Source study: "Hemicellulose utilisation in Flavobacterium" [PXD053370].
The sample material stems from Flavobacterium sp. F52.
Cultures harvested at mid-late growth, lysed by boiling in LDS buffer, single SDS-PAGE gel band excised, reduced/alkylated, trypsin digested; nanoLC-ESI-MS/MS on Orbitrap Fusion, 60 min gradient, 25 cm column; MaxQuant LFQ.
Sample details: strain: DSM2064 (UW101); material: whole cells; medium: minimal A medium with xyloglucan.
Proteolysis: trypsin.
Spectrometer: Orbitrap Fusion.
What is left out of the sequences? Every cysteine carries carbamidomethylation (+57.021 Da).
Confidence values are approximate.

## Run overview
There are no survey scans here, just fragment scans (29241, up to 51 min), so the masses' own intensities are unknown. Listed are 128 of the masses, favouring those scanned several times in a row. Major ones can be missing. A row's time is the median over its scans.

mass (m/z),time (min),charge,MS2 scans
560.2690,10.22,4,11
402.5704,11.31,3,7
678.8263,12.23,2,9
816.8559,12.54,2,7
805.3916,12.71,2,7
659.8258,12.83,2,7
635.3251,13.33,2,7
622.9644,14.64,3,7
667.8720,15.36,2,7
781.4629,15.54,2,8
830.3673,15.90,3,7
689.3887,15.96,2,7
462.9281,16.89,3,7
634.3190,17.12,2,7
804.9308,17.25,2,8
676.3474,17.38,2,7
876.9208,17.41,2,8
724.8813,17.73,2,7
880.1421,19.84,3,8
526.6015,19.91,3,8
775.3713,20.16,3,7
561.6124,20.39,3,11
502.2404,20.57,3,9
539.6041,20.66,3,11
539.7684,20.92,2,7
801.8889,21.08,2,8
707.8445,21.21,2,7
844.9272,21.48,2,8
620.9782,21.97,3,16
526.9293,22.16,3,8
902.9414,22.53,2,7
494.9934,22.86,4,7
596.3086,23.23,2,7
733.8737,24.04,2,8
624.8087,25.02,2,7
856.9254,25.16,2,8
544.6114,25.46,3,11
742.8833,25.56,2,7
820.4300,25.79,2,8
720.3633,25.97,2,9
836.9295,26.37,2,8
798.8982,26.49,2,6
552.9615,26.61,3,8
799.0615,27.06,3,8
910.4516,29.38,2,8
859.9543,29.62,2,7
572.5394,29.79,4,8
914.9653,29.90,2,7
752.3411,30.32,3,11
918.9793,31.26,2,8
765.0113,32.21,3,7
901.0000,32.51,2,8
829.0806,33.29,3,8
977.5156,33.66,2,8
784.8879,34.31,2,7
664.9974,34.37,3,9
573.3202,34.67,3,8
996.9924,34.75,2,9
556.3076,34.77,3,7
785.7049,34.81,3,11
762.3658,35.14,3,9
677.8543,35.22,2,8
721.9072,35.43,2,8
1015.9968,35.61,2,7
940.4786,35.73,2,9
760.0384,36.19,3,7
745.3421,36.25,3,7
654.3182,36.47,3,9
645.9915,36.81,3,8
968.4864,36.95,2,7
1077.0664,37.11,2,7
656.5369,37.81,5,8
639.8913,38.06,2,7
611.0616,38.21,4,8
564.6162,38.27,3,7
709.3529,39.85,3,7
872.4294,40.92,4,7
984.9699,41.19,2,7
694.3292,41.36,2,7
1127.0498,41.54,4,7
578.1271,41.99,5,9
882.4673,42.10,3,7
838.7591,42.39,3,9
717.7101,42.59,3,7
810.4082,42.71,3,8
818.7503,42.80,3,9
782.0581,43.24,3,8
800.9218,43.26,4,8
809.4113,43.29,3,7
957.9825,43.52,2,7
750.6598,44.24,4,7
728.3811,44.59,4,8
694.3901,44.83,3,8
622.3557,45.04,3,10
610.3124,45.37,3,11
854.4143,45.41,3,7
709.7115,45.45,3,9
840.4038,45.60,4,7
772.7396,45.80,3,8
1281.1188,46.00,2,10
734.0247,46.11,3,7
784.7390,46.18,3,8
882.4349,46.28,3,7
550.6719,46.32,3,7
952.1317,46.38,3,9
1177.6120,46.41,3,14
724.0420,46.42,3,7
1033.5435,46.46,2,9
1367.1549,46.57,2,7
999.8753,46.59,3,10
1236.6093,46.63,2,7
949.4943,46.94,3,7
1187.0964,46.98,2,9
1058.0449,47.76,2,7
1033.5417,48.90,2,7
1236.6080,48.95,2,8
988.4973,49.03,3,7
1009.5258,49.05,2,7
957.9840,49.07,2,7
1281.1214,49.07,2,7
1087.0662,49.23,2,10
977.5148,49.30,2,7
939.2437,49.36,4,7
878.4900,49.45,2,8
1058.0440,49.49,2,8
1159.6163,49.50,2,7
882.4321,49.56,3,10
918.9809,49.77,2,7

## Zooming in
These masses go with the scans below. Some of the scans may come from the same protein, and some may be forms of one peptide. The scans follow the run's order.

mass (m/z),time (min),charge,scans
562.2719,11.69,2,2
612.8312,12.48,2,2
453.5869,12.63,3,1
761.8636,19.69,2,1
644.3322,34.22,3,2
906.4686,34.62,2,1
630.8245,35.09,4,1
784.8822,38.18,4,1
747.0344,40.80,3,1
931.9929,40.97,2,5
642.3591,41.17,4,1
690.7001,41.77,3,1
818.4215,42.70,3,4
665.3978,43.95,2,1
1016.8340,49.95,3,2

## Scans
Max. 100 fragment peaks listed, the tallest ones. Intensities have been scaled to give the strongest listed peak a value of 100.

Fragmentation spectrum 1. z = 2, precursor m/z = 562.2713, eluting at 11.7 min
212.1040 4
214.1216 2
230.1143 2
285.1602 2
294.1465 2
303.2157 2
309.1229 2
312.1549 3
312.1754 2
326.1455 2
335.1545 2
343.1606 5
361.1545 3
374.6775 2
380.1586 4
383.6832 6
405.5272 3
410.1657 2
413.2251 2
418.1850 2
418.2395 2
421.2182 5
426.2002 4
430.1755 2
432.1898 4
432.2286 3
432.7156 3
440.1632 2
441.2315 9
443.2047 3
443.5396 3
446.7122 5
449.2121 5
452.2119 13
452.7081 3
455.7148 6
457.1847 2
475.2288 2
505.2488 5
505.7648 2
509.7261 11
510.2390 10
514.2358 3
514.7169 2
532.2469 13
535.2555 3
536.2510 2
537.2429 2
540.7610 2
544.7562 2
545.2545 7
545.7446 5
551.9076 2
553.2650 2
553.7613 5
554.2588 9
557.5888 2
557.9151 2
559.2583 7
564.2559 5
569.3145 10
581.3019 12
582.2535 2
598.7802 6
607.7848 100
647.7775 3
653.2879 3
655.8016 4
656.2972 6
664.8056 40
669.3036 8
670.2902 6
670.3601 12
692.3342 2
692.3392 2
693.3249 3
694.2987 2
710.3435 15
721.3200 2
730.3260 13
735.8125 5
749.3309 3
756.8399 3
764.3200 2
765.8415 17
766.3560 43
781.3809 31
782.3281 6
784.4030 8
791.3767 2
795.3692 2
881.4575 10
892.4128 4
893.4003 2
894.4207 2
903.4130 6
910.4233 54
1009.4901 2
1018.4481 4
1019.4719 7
First choice: NVEAEYDRK
P(correct): 0.99
Other possibilities: -
Peak assignments:
y(2): 303.2157
y(3): 418.2395
y(4): 581.3019
y(5): 710.3435
y(6): 781.3809
y(7): 910.4233
y(7)++: 455.7148
y(8): 1009.4901
y(8)++: 505.2488
b(3): 343.1606
y(5)-H2O: 692.3342
y(7)-H2O: 892.4128
y(7)-NH3: 893.4003
y(7)-H2O++: 446.7122
p-H2O++: 553.2650
p-NH3++: 553.7613

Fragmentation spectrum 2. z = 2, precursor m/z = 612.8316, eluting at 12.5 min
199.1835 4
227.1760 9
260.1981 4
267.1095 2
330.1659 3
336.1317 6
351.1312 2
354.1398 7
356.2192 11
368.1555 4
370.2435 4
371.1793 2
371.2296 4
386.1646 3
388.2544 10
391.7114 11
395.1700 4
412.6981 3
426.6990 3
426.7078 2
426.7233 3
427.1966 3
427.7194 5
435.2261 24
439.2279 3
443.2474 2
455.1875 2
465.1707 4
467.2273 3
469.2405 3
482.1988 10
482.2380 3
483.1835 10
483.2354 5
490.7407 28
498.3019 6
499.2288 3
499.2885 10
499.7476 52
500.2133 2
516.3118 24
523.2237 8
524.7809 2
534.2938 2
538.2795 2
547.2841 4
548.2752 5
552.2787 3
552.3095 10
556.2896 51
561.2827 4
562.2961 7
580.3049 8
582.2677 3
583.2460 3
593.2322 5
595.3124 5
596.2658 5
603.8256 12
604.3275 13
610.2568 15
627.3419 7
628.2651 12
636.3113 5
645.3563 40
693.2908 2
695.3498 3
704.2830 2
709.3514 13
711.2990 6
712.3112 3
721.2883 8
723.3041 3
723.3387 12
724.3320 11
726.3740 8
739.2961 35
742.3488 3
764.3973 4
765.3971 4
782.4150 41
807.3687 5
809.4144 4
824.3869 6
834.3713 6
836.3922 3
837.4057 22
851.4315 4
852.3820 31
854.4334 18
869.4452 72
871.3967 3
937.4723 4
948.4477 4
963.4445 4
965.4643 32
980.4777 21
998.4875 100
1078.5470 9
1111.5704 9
First choice: LIESHEQQIK
P(correct): 0.99
Other possibilities: -
Peak assignments:
y(2): 260.1981
y(3): 388.2544
y(4): 516.3118
y(5): 645.3563
y(6): 782.4150
y(6)++: 391.7114
y(7): 869.4452
y(7)++: 435.2261
y(8): 998.4875
y(8)++: 499.7476
y(9): 1111.5704
y(9)++: 556.2896
b(2): 227.1760
b(3): 356.2192
b(4): 443.2474
b(5): 580.3049
b(6): 709.3514
b(7): 837.4057
b(8): 965.4643
b(8)++: 483.2354
b(9): 1078.5470
y(3)-H2O: 370.2435
y(3)-NH3: 371.2296
y(4)-H2O: 498.3019
y(4)-NH3: 499.2885
y(5)-H2O: 627.3419
y(6)-H2O: 764.3973
y(6)-NH3: 765.3971
y(7)-H2O: 851.4315
y(7)-NH3++: 426.7078
y(8)-H2O: 980.4777
y(8)-H2O++: 490.7407
y(9)-H2O++: 547.2841
b(5)-H2O: 562.2961
b(8)-NH3: 948.4477
a(2): 199.1835
a(5): 552.3095
a(7): 809.4144
a(8): 937.4723
p-H2O++: 603.8256
p-NH3++: 604.3275
internal HE: 267.1095
internal IES: 330.1659
internal ESH-H2O: 336.1317
internal ESH: 354.1398
internal EQQ-H2O: 368.1555
internal EQQ: 386.1646
internal IESH: 467.2273
internal SHEQ: 482.1988
internal ESHE: 483.1835
internal HEQQ: 523.2237

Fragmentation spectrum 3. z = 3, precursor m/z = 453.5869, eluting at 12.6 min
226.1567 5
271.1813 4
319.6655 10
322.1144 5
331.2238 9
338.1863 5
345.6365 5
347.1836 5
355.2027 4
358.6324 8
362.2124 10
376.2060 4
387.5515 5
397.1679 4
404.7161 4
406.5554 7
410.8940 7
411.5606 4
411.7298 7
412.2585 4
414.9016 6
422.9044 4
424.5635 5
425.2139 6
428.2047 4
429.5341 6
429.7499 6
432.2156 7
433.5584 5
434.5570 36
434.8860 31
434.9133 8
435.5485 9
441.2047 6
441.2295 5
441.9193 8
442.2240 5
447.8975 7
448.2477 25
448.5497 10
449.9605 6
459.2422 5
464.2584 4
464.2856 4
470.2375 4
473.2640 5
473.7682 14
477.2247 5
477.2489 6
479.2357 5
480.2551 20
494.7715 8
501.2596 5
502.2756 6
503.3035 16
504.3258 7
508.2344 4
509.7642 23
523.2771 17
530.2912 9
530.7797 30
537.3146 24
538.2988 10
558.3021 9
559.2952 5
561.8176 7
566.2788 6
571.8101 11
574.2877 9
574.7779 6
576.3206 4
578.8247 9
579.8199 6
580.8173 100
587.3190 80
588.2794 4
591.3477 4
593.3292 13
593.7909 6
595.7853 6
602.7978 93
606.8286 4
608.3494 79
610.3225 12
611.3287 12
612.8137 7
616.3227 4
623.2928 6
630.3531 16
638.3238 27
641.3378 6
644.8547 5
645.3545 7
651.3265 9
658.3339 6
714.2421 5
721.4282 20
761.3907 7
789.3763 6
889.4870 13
First choice: GKIDSHIAAYRK
P(correct): 0.99
Other possibilities: -
Peak assignments:
y(4): 537.3146
y(5): 608.3494
y(6): 721.4282
y(7)++: 429.7499
y(8)++: 473.2640
y(9)++: 530.7797
y(10)++: 587.3190
b(5): 501.2596
b(6): 638.3238
b(6)++: 319.6655
b(7)++: 376.2060
b(8)++: 411.7298
b(11)++: 606.8286
y(8)-H2O++: 464.2584

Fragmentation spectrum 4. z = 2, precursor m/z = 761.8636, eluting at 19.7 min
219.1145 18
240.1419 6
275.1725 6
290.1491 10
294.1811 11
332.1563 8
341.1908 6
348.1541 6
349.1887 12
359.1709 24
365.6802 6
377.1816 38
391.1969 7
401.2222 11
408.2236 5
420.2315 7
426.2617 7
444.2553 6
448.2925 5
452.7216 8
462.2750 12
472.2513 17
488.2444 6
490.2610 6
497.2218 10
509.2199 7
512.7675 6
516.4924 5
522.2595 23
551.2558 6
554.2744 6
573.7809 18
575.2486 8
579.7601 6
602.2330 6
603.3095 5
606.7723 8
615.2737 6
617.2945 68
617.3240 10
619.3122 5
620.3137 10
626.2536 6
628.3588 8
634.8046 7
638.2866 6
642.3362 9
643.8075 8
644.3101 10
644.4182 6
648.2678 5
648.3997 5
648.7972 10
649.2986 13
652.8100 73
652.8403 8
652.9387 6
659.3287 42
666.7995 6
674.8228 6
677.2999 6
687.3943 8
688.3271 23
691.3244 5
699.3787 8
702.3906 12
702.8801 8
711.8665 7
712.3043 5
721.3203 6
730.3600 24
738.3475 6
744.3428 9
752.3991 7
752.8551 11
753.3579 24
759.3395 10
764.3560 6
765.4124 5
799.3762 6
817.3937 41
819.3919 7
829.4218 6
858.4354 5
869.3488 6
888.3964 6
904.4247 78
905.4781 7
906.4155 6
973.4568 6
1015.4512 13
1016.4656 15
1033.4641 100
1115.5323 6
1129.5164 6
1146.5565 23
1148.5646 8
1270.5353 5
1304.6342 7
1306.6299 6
First choice: FAASIESSAHNNFK
P(correct): 0.99
Other possibilities: -
Peak assignments:
y(2): 294.1811
y(3): 408.2236
y(4): 522.2595
y(5): 659.3287
y(6): 730.3600
y(7): 817.3937
y(8): 904.4247
y(8)++: 452.7216
y(9): 1033.4641
y(10): 1146.5565
y(10)++: 573.7809
y(11)++: 617.2945
y(12): 1304.6342
y(12)++: 652.8100
y(13)++: 688.3271
b(2): 219.1145
b(3): 290.1491
b(4): 377.1816
b(5): 490.2610
b(6): 619.3122
b(11): 1115.5323
b(12)++: 615.2737
y(3)-NH3: 391.1969
y(7)-H2O: 799.3762
y(9)-H2O: 1015.4512
y(10)-NH3: 1129.5164
y(12)-H2O++: 643.8075
y(12)-NH3++: 644.3101
b(4)-H2O: 359.1709
b(5)-H2O: 472.2513
b(12)-NH3++: 606.7723
a(4): 349.1887
p-H2O++: 752.8551
p-NH3++: 753.3579

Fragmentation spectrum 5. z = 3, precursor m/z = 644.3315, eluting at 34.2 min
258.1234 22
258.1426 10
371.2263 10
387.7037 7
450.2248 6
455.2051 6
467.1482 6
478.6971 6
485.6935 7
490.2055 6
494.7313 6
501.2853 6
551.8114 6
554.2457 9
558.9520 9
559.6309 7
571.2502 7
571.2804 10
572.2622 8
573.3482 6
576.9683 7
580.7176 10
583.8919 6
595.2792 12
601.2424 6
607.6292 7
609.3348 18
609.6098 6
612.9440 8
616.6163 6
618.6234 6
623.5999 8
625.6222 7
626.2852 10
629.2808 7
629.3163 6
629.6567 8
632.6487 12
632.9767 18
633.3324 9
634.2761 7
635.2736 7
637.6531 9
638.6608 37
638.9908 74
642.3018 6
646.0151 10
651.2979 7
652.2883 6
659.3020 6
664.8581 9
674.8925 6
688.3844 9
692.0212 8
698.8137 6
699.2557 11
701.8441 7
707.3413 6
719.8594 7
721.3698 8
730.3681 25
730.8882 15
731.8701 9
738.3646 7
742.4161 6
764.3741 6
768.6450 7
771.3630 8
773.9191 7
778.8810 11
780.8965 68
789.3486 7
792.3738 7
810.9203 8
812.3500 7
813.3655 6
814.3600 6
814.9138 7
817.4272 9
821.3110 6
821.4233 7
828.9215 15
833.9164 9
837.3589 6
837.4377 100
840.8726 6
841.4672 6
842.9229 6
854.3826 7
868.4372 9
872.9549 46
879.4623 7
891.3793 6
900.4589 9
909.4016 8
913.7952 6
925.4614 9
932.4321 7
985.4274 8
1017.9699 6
First choice: WALTENNPIIKPYDEK
P(correct): 0.90
Other possibilities: -
Peak assignments:
y(4): 554.2457
y(5): 651.2979
y(9)++: 551.8114
y(12)++: 730.3681
y(13)++: 780.8965
y(14)++: 837.4377
y(15)++: 872.9549
b(2): 258.1234
y(2)-H2O: 258.1426
y(5)-NH3: 634.2761
y(12)-H2O++: 721.3698
y(14)-NH3++: 828.9215
b(7)-NH3: 812.3500
b(8)-NH3: 909.4016
p-NH3+++: 638.6608
p-NH3+++ iso1: 638.9908

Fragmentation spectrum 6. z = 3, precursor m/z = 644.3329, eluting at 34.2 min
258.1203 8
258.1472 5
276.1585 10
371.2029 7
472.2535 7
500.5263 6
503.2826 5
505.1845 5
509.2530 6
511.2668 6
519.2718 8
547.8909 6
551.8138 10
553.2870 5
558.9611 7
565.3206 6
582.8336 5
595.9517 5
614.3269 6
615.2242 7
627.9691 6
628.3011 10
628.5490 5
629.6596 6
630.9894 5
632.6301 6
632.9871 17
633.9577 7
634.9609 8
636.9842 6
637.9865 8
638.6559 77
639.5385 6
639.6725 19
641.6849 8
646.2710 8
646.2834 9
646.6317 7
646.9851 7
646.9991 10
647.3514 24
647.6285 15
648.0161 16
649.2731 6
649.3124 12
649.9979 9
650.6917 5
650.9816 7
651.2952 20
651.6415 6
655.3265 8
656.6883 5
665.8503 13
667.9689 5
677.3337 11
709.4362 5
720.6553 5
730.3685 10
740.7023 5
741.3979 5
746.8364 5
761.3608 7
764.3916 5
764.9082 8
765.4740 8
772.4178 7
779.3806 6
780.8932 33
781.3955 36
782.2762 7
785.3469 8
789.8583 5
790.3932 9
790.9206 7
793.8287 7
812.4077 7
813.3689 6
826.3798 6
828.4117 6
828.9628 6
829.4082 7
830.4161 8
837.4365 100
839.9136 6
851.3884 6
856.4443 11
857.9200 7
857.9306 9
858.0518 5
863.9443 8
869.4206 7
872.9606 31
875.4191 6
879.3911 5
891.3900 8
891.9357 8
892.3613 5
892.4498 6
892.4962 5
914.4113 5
Same precursor as scan 5 and at about the same time. Recurring here: scan 5's b(2), y(5), y(9)++, y(12)++, y(13)++, y(14)++ and y(15)++.
First choice: WALTENNPIIKPYDEK
P(correct): 0.99
Other possibilities: -
Peak assignments:
y(2): 276.1585
y(5): 651.2952
y(6): 779.3806
y(8)++: 503.2826
y(9)++: 551.8138
y(11)++: 665.8503
y(12)++: 730.3685
y(13)++: 780.8932
y(14)++: 837.4365
y(15)++: 872.9606
b(2): 258.1203
b(3): 371.2029
b(4): 472.2535
b(14)++: 828.4117
y(2)-H2O: 258.1472
y(15)-H2O++: 863.9443
p-NH3+++: 638.6559
y(13)++ iso1: 781.3955

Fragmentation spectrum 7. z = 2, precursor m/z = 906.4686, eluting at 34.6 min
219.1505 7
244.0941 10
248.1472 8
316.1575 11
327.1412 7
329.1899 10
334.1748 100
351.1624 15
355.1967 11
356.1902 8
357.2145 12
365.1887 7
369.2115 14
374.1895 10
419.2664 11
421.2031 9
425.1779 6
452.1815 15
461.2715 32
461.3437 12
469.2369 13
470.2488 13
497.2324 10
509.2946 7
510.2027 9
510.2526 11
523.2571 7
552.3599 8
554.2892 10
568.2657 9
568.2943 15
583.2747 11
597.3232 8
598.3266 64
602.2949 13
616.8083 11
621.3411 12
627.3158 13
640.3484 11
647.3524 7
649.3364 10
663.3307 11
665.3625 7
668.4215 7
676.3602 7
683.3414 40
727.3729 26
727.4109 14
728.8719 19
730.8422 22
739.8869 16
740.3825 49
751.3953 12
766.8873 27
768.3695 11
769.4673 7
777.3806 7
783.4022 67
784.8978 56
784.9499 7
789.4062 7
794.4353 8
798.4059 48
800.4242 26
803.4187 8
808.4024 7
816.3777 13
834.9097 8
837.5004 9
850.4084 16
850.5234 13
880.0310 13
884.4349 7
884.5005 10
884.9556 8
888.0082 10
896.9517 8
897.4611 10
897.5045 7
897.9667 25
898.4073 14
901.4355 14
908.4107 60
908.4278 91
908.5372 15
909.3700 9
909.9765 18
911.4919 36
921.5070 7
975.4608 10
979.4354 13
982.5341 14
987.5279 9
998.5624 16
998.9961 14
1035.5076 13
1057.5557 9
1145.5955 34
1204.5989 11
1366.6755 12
First choice: FVSIGYYALAEHSQVK
P(correct): 0.99
Other possibilities: -
Peak assignments:
y(4): 461.2715
y(5): 598.3266
y(6): 727.3729
y(7): 798.4059
y(8): 911.4919
y(9): 982.5341
y(10): 1145.5955
y(12)++: 683.3414
y(13)++: 739.8869
y(14)++: 783.4022
b(3): 334.1748
b(8): 901.4355
y(3)-NH3: 357.2145
b(6)-H2O: 649.3364
a(2): 219.1505
p-H2O++: 897.4611
p-NH3++: 897.9667
internal AEHS: 425.1779

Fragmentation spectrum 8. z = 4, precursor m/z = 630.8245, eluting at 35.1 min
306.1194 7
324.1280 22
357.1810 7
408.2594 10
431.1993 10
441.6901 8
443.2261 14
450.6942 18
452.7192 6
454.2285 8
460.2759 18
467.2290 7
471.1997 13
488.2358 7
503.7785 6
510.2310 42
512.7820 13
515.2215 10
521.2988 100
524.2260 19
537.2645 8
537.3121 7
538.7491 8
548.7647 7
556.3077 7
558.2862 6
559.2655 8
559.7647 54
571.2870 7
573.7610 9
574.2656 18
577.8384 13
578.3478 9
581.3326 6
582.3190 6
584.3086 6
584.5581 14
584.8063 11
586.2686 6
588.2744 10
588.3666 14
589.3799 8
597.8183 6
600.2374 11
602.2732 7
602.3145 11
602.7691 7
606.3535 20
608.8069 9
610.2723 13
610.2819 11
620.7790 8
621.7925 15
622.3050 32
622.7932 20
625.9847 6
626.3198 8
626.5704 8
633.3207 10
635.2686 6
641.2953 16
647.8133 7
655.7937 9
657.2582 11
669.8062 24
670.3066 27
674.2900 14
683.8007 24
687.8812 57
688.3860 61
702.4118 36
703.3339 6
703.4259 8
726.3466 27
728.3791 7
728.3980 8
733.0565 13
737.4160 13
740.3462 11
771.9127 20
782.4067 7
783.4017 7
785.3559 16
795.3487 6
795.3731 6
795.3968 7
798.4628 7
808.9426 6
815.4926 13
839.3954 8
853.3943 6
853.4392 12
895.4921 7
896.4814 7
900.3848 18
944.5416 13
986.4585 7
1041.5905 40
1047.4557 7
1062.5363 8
First choice: DAHFEGKDFVYGLPEINKAEIK
P(correct): 0.99
Other possibilities: -
Peak assignments:
y(4): 460.2759
y(5): 588.3666
y(6): 702.4118
y(7): 815.4926
y(7)++: 408.2594
y(8): 944.5416
y(9): 1041.5905
y(9)++: 521.2988
y(10)++: 577.8384
y(11)++: 606.3535
y(12)++: 687.8812
y(13)++: 737.4160
y(19)+++: 733.0565
y(20)++++: 584.3086
b(3): 324.1280
b(4): 471.1997
b(5): 600.2374
b(6): 657.2582
b(7): 785.3559
b(8): 900.3848
b(8)++: 450.6942
b(9): 1047.4557
b(9)++: 524.2260
b(10)++: 573.7610
b(12)++: 683.8007
b(13)++: 740.3462
b(15)++: 853.3943
y(7)-NH3: 798.4628
y(9)-NH3++: 512.7820
b(3)-H2O: 306.1194
b(8)-H2O++: 441.6901
b(9)-H2O++: 515.2215
p-H2O++++: 626.3198
p-NH3++++: 626.5704
internal NKAE: 443.2261
internal PEIN: 454.2285
internal FVYG: 467.2290
internal PEINK: 582.3190
y(20)++++ iso1: 584.5581
y(20)++++ iso2: 584.8063
y(12)++ iso1: 688.3860

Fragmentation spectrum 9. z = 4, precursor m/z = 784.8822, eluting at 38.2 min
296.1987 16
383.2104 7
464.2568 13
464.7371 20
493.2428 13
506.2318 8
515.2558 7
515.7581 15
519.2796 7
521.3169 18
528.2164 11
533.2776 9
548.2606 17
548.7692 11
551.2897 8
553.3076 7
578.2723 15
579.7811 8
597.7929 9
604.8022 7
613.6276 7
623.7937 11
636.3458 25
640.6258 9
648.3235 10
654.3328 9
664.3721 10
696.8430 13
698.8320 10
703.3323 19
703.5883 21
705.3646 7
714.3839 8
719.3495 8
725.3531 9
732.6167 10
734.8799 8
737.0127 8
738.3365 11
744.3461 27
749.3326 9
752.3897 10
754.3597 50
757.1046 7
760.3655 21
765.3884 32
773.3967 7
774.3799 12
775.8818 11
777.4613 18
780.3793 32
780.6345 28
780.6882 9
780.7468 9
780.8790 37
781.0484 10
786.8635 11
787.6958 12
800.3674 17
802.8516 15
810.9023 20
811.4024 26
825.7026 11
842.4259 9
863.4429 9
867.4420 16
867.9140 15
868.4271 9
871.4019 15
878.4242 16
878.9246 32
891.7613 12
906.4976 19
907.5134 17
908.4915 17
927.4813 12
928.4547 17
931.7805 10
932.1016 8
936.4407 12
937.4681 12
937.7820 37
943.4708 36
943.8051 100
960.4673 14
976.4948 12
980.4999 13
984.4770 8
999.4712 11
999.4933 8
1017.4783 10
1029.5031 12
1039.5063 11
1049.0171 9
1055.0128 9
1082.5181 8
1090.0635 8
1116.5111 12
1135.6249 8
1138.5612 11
First choice: VNIHSLIEPTNWKEETSETYEDFAKR
P(correct): 0.99
Other possibilities: -
Peak assignments:
y(4): 521.3169
y(5): 636.3458
y(6): 765.3884
y(7): 928.4547
y(7)++: 464.7371
y(8): 1029.5031
y(8)++: 515.2558
y(9)++: 579.7811
y(12)++: 738.3365
y(13)++: 802.8516
y(14)+++: 578.2723
y(18)+++: 744.3461
y(22)+++: 891.7613
y(23)++++: 703.3323
b(4): 464.2568
b(5): 551.2897
b(6): 664.3721
b(7): 777.4613
b(8): 906.4976
b(5)-H2O: 533.2776
b(16)-H2O++: 937.4681
p-H2O++++: 780.3793
p-NH3++++: 780.6345
y(23)++++ iso1: 703.5883
p-NH3++++ iso1: 780.8790

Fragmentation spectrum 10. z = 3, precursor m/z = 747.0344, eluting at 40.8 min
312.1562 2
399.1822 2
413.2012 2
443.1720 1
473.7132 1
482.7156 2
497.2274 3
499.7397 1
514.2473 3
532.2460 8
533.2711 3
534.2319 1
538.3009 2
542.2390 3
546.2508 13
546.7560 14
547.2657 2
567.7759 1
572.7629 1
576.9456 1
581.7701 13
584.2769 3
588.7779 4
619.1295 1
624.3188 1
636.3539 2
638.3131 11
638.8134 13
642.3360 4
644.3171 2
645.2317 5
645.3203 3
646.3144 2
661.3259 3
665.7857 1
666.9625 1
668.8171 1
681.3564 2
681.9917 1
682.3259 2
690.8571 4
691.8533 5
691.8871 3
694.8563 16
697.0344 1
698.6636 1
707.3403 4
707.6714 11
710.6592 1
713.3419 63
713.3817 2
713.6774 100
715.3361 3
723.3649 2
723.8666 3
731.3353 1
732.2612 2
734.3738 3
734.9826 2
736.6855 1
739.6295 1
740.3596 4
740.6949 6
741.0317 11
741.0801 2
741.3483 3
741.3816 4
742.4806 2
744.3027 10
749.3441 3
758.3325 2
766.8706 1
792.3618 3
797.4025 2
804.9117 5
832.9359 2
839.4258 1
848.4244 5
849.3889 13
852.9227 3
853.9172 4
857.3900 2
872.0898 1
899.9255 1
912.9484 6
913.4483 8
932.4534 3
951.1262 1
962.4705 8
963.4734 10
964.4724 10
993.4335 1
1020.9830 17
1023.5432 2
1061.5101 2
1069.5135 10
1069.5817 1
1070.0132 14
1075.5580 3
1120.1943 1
First choice: no reliable match
Some peaks fit a peptide that may have been co-isolated: VPDTESDLPHALLGMQWAEK (3+), giving b(3) 312.1562, b(4) 413.2012, y(4) 533.2711, y(5) 661.3259, b(7) 744.3027, y(7) 849.3889, b(8) 857.3900, y(8) 962.4705, y(9) 1075.5580

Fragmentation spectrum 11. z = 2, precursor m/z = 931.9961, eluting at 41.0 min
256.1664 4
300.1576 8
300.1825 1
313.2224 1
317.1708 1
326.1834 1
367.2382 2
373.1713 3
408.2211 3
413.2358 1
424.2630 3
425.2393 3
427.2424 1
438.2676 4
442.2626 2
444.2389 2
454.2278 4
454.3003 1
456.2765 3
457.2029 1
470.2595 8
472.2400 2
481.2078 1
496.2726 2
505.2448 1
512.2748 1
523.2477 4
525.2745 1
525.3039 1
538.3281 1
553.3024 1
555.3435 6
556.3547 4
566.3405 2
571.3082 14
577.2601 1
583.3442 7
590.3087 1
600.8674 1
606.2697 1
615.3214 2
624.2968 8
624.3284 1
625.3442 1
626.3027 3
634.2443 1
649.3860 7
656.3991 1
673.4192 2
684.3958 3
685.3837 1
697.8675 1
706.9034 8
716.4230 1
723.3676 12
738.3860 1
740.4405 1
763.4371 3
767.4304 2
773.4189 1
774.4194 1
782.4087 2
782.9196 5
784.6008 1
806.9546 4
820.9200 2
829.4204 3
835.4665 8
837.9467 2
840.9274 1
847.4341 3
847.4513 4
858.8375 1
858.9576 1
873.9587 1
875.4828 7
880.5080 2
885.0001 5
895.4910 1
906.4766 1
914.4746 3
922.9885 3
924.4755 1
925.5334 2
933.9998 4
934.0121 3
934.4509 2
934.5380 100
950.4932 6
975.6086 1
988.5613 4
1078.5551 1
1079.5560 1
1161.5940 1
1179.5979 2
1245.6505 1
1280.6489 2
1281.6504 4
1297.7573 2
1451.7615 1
First choice: GIELGLTTQNIVTDNFK
P(correct): 0.99
Other possibilities: -
Peak assignments:
y(3): 408.2211
y(4): 523.2477
y(5): 624.2968
y(6): 723.3676
y(8): 950.4932
y(9): 1078.5551
y(10): 1179.5979
y(10)++: 590.3087
y(11): 1280.6489
y(14)++: 782.4087
b(3): 300.1576
b(4): 413.2358
b(5): 470.2595
b(6): 583.3442
b(7): 684.3958
y(4)-H2O: 505.2448
y(10)-H2O: 1161.5940
y(14)-H2O++: 773.4189
y(15)-H2O++: 837.9467
b(8)-H2O: 767.4304
b(9)-H2O: 895.4910
a(5): 442.2626
a(7): 656.3991
p-H2O++: 922.9885
y(9) iso1: 1079.5560

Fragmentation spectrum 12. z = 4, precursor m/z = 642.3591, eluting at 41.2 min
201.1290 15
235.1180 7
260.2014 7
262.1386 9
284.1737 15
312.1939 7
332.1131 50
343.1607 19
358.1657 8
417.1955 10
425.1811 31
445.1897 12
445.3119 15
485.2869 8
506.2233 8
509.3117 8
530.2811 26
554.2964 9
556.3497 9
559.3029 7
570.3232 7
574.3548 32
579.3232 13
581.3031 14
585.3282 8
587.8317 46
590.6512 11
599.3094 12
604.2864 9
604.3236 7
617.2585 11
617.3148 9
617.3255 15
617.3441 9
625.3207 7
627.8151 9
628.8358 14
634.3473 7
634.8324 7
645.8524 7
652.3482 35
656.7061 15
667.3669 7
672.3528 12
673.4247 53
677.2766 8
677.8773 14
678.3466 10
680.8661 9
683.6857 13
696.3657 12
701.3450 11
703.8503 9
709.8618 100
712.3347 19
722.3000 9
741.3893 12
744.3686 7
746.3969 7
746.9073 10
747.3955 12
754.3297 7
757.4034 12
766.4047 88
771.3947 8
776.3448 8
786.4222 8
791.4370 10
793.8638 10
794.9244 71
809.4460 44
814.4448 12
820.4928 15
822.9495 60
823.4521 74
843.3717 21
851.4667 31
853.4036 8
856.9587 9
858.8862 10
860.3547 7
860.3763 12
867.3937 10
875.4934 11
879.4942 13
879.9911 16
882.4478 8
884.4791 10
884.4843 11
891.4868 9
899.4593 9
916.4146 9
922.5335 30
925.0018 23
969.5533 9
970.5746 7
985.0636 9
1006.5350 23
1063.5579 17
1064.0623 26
First choice: ALAQNTPLIILDEPTTHLDLLHK
P(correct): 0.90
Other possibilities: -
Peak assignments:
y(2): 284.1737
y(7): 875.4934
y(10)++: 587.8317
y(11)++: 652.3482
y(12)++: 709.8618
y(13)++: 766.4047
y(14)++: 822.9495
y(15)++: 879.4942
y(17)+++: 656.7061
b(6): 599.3094
b(7): 696.3657
b(8): 809.4460
b(9): 922.5335
y(10)-NH3++: 579.3232
y(12)-NH3++: 701.3450
y(13)-H2O++: 757.4034
y(14)-NH3++: 814.4448
b(6)-H2O: 581.3031
b(7)-H2O: 678.3466
b(8)-H2O: 791.4370
y(14)++ iso1: 823.4521
y(15)++ iso1: 879.9911
Probably co-isolated: SEDINYFIPHVSSNFFVEGLKK (4+), giving b(4) 445.1897, y(4) 445.3119, y(5) 574.3548, y(6) 673.4247, b(6) 722.3000, y(7) 820.4928

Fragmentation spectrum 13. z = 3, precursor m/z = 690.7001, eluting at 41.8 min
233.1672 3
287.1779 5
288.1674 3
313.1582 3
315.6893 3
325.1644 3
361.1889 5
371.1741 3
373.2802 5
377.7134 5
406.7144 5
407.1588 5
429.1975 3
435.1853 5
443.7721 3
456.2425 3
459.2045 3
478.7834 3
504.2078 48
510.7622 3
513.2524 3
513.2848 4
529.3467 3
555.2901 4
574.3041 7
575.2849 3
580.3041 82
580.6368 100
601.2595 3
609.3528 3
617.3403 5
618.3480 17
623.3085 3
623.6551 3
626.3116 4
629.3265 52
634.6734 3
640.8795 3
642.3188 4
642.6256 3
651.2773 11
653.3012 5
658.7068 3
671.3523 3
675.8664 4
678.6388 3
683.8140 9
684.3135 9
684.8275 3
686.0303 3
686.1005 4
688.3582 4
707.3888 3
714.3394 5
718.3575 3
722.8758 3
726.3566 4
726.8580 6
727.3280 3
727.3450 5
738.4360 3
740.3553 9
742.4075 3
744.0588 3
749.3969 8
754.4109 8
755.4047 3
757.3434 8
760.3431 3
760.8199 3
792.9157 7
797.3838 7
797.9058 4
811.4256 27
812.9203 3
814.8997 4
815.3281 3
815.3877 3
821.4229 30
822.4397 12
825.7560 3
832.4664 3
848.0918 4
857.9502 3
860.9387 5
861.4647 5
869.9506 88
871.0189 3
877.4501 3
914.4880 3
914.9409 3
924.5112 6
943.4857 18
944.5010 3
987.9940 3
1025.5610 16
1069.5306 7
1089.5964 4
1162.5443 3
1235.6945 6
First choice: AIFPGSFDPITLGHEDIIK
P(correct): 0.99
Other possibilities: -
Peak assignments:
y(3): 373.2802
y(5): 617.3403
y(6): 754.4109
y(6)++: 377.7134
y(7): 811.4256
y(8): 924.5112
y(9): 1025.5610
y(9)++: 513.2848
y(11): 1235.6945
y(11)++: 618.3480
y(12)++: 675.8664
y(13)++: 749.3969
y(14)++: 792.9157
y(15)++: 821.4229
y(16)++: 869.9506
y(16)+++: 580.3041
y(17)++: 943.4857
y(17)+++: 629.3265
y(11)-H2O++: 609.3528
y(15)-NH3++: 812.9203
y(16)-H2O++: 860.9387
b(6)-H2O: 555.2901
internal PGSFD: 504.2078
internal PGSFDP: 601.2595
y(16)+++ iso1: 580.6368

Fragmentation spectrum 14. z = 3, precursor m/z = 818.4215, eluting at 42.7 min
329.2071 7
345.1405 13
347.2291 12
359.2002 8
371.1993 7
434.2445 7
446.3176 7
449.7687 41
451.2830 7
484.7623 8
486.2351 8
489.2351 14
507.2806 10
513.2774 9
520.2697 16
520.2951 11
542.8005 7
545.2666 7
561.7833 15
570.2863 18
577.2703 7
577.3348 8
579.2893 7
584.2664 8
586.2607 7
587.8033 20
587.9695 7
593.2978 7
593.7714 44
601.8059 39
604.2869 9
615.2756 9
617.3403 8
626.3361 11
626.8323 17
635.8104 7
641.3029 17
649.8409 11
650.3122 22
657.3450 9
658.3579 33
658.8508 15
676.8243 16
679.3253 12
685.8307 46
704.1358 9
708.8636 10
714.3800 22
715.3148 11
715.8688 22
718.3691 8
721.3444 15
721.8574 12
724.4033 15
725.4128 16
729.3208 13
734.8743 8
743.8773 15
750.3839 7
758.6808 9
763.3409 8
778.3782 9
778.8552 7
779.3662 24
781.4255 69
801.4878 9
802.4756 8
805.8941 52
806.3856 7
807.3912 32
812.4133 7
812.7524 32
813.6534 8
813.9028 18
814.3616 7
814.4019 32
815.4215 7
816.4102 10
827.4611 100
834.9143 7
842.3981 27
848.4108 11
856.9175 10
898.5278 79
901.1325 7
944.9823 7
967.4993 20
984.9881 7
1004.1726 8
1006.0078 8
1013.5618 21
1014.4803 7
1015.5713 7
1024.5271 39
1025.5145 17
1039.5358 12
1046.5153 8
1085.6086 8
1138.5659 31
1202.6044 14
First choice: KEAGVTAGLPDYINGWGFMVVTK
P(correct): 0.99
Other possibilities: -
Peak assignments:
y(3): 347.2291
y(5): 577.3348
y(6): 724.4033
y(7): 781.4255
y(8): 967.4993
y(9): 1024.5271
y(10): 1138.5659
y(11)++: 626.3361
y(14)++: 813.9028
y(18)++: 984.9881
b(7): 657.3450
b(8): 714.3800
b(9): 827.4611
b(11): 1039.5358
b(11)++: 520.2697
b(12): 1202.6044
b(12)++: 601.8059
b(13)++: 658.3579
b(15)++: 743.8773
y(19)-H2O++: 1025.5145
b(12)-NH3++: 593.2978
b(13)-NH3++: 649.8409
b(15)-H2O++: 734.8743
b(17)-NH3++: 856.9175
p-H2O+++: 812.4133
p-NH3+++: 812.7524
internal LPDY: 489.2351
y(14)++ iso1: 814.4019
Probably co-isolated: SDIHFEITQDLAADPGGNTVILK (3+), giving b(6) 729.3208, b(7) 842.3981, y(9) 898.5278, y(10) 1013.5618

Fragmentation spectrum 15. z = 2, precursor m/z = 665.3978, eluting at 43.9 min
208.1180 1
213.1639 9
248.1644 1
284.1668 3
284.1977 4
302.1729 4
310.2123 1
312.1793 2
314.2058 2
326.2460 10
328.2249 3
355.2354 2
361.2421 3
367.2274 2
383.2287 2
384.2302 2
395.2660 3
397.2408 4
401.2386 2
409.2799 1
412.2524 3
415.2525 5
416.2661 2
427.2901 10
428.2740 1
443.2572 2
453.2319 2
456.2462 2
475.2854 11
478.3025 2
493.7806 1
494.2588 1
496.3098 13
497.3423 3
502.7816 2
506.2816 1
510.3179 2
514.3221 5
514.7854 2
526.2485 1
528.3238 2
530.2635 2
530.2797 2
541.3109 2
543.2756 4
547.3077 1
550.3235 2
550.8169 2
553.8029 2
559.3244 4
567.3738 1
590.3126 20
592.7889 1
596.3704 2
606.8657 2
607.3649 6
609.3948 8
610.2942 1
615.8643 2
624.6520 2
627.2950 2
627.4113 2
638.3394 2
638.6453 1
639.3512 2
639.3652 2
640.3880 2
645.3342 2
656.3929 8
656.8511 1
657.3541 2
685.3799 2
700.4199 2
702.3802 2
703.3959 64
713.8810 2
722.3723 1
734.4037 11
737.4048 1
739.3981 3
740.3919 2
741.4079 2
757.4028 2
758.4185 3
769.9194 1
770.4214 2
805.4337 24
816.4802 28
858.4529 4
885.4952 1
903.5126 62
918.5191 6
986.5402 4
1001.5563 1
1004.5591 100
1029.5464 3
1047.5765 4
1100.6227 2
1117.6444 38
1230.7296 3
First choice: VLITSIIDNLTK
P(correct): 0.99
Other possibilities: -
Peak assignments:
y(3): 361.2421
y(4): 475.2854
y(5): 590.3126
y(6): 703.3959
y(7): 816.4802
y(8): 903.5126
y(9): 1004.5591
y(9)++: 502.7816
y(10): 1117.6444
y(10)++: 559.3244
y(11): 1230.7296
y(11)++: 615.8643
b(3): 326.2460
b(4): 427.2901
b(5): 514.3221
b(6): 627.4113
y(6)-H2O: 685.3799
y(8)-H2O: 885.4952
y(8)-H2O++: 443.2572
y(9)-H2O: 986.5402
y(9)-H2O++: 493.7806
y(10)-NH3: 1100.6227
y(10)-H2O++: 550.3235
y(10)-NH3++: 550.8169
y(11)-H2O++: 606.8657
b(4)-H2O: 409.2799
b(5)-H2O: 496.3098
b(6)-H2O: 609.3948
p-H2O++: 656.3929
internal ITS: 302.1729
internal LIT-H2O: 310.2123
internal SII: 314.2058
internal LIT: 328.2249
internal LITS: 415.2525
internal IIDN: 456.2462
Probably co-isolated: GIIQIAPLAFMR (2+), giving b(3) 284.1977, b(4) 412.2524, b(6) 596.3704, y(6) 734.4037, y(7) 805.4337, y(8) 918.5191

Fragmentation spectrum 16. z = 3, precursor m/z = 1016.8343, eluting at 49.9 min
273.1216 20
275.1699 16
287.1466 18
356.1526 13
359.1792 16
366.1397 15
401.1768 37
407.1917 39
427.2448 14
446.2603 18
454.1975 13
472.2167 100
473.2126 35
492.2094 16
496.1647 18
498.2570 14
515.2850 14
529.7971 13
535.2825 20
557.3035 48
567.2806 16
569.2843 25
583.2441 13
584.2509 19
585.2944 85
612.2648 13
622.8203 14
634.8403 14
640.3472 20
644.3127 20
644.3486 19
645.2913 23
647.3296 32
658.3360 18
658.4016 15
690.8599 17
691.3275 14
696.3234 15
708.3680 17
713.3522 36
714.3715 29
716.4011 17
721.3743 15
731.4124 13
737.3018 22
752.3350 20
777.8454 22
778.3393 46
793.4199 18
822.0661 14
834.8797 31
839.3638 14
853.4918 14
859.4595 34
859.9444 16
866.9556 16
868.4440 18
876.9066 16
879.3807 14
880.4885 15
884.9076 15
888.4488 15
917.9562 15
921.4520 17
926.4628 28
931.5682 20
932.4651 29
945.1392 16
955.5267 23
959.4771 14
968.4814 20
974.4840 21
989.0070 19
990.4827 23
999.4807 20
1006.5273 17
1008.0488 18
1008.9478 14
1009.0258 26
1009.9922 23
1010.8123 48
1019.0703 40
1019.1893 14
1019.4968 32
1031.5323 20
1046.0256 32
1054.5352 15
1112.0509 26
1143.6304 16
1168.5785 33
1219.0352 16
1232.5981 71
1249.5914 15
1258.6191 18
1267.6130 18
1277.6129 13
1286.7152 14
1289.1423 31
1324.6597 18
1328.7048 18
First choice: GASGQAIQNMNLMFGLEETTGLHLKPSGF
P(correct): 0.99
Other possibilities: -
Peak assignments:
y(4): 407.1917
y(5): 535.2825
y(9): 955.5267
y(13)++: 708.3680
y(15)++: 793.4199
y(16)++: 866.9556
y(17)++: 932.4651
y(18)++: 989.0070
y(19)++: 1046.0256
y(21)++: 1168.5785
y(22)++: 1232.5981
y(23)++: 1289.1423
y(24)++: 1324.6597
y(26)+++: 945.1392
b(4): 273.1216
b(5): 401.1768
b(6): 472.2167
b(7): 585.2944
b(8): 713.3522
y(8)-H2O: 880.4885
y(12)-H2O++: 634.8403
b(6)-H2O: 454.1975
b(7)-H2O: 567.2806
b(8)-NH3: 696.3234
a(7): 557.3035
p-H2O+++: 1010.8123
internal NMNL: 473.2126

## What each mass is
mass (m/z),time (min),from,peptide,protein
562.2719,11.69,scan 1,NVEAEYDRK,-
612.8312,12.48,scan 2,LIESHEQQIK,-
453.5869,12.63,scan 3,GKIDSHIAAYRK,-
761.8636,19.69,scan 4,FAASIESSAHNNFK,-
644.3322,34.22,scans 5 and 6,WALTENNPIIKPYDEK,-
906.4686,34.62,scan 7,FVSIGYYALAEHSQVK,-
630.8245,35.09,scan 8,DAHFEGKDFVYGLPEINKAEIK,argC
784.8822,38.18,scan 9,VNIHSLIEPTNWKEETSETYEDFAKR,-
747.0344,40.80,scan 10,unlabelled,-
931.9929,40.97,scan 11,GIELGLTTQNIVTDNFK,-
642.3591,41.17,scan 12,ALAQNTPLIILDEPTTHLDLLHK,-
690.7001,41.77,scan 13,AIFPGSFDPITLGHEDIIK,coaD
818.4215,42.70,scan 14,KEAGVTAGLPDYINGWGFMVVTK,-
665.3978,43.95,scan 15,VLITSIIDNLTK,argC
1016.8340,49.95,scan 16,GASGQAIQNMNLMFGLEETTGLHLKPSGF,argC

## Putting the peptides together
- Scans 8, 15 and 16: 3 peptides of N-acetyl-gamma-glutamyl-phosphate reductase (argC, A0A444VZZ2, Flavobacterium anhuiense). These scans cover residues 104-125 and 285-325 of its 325 residues.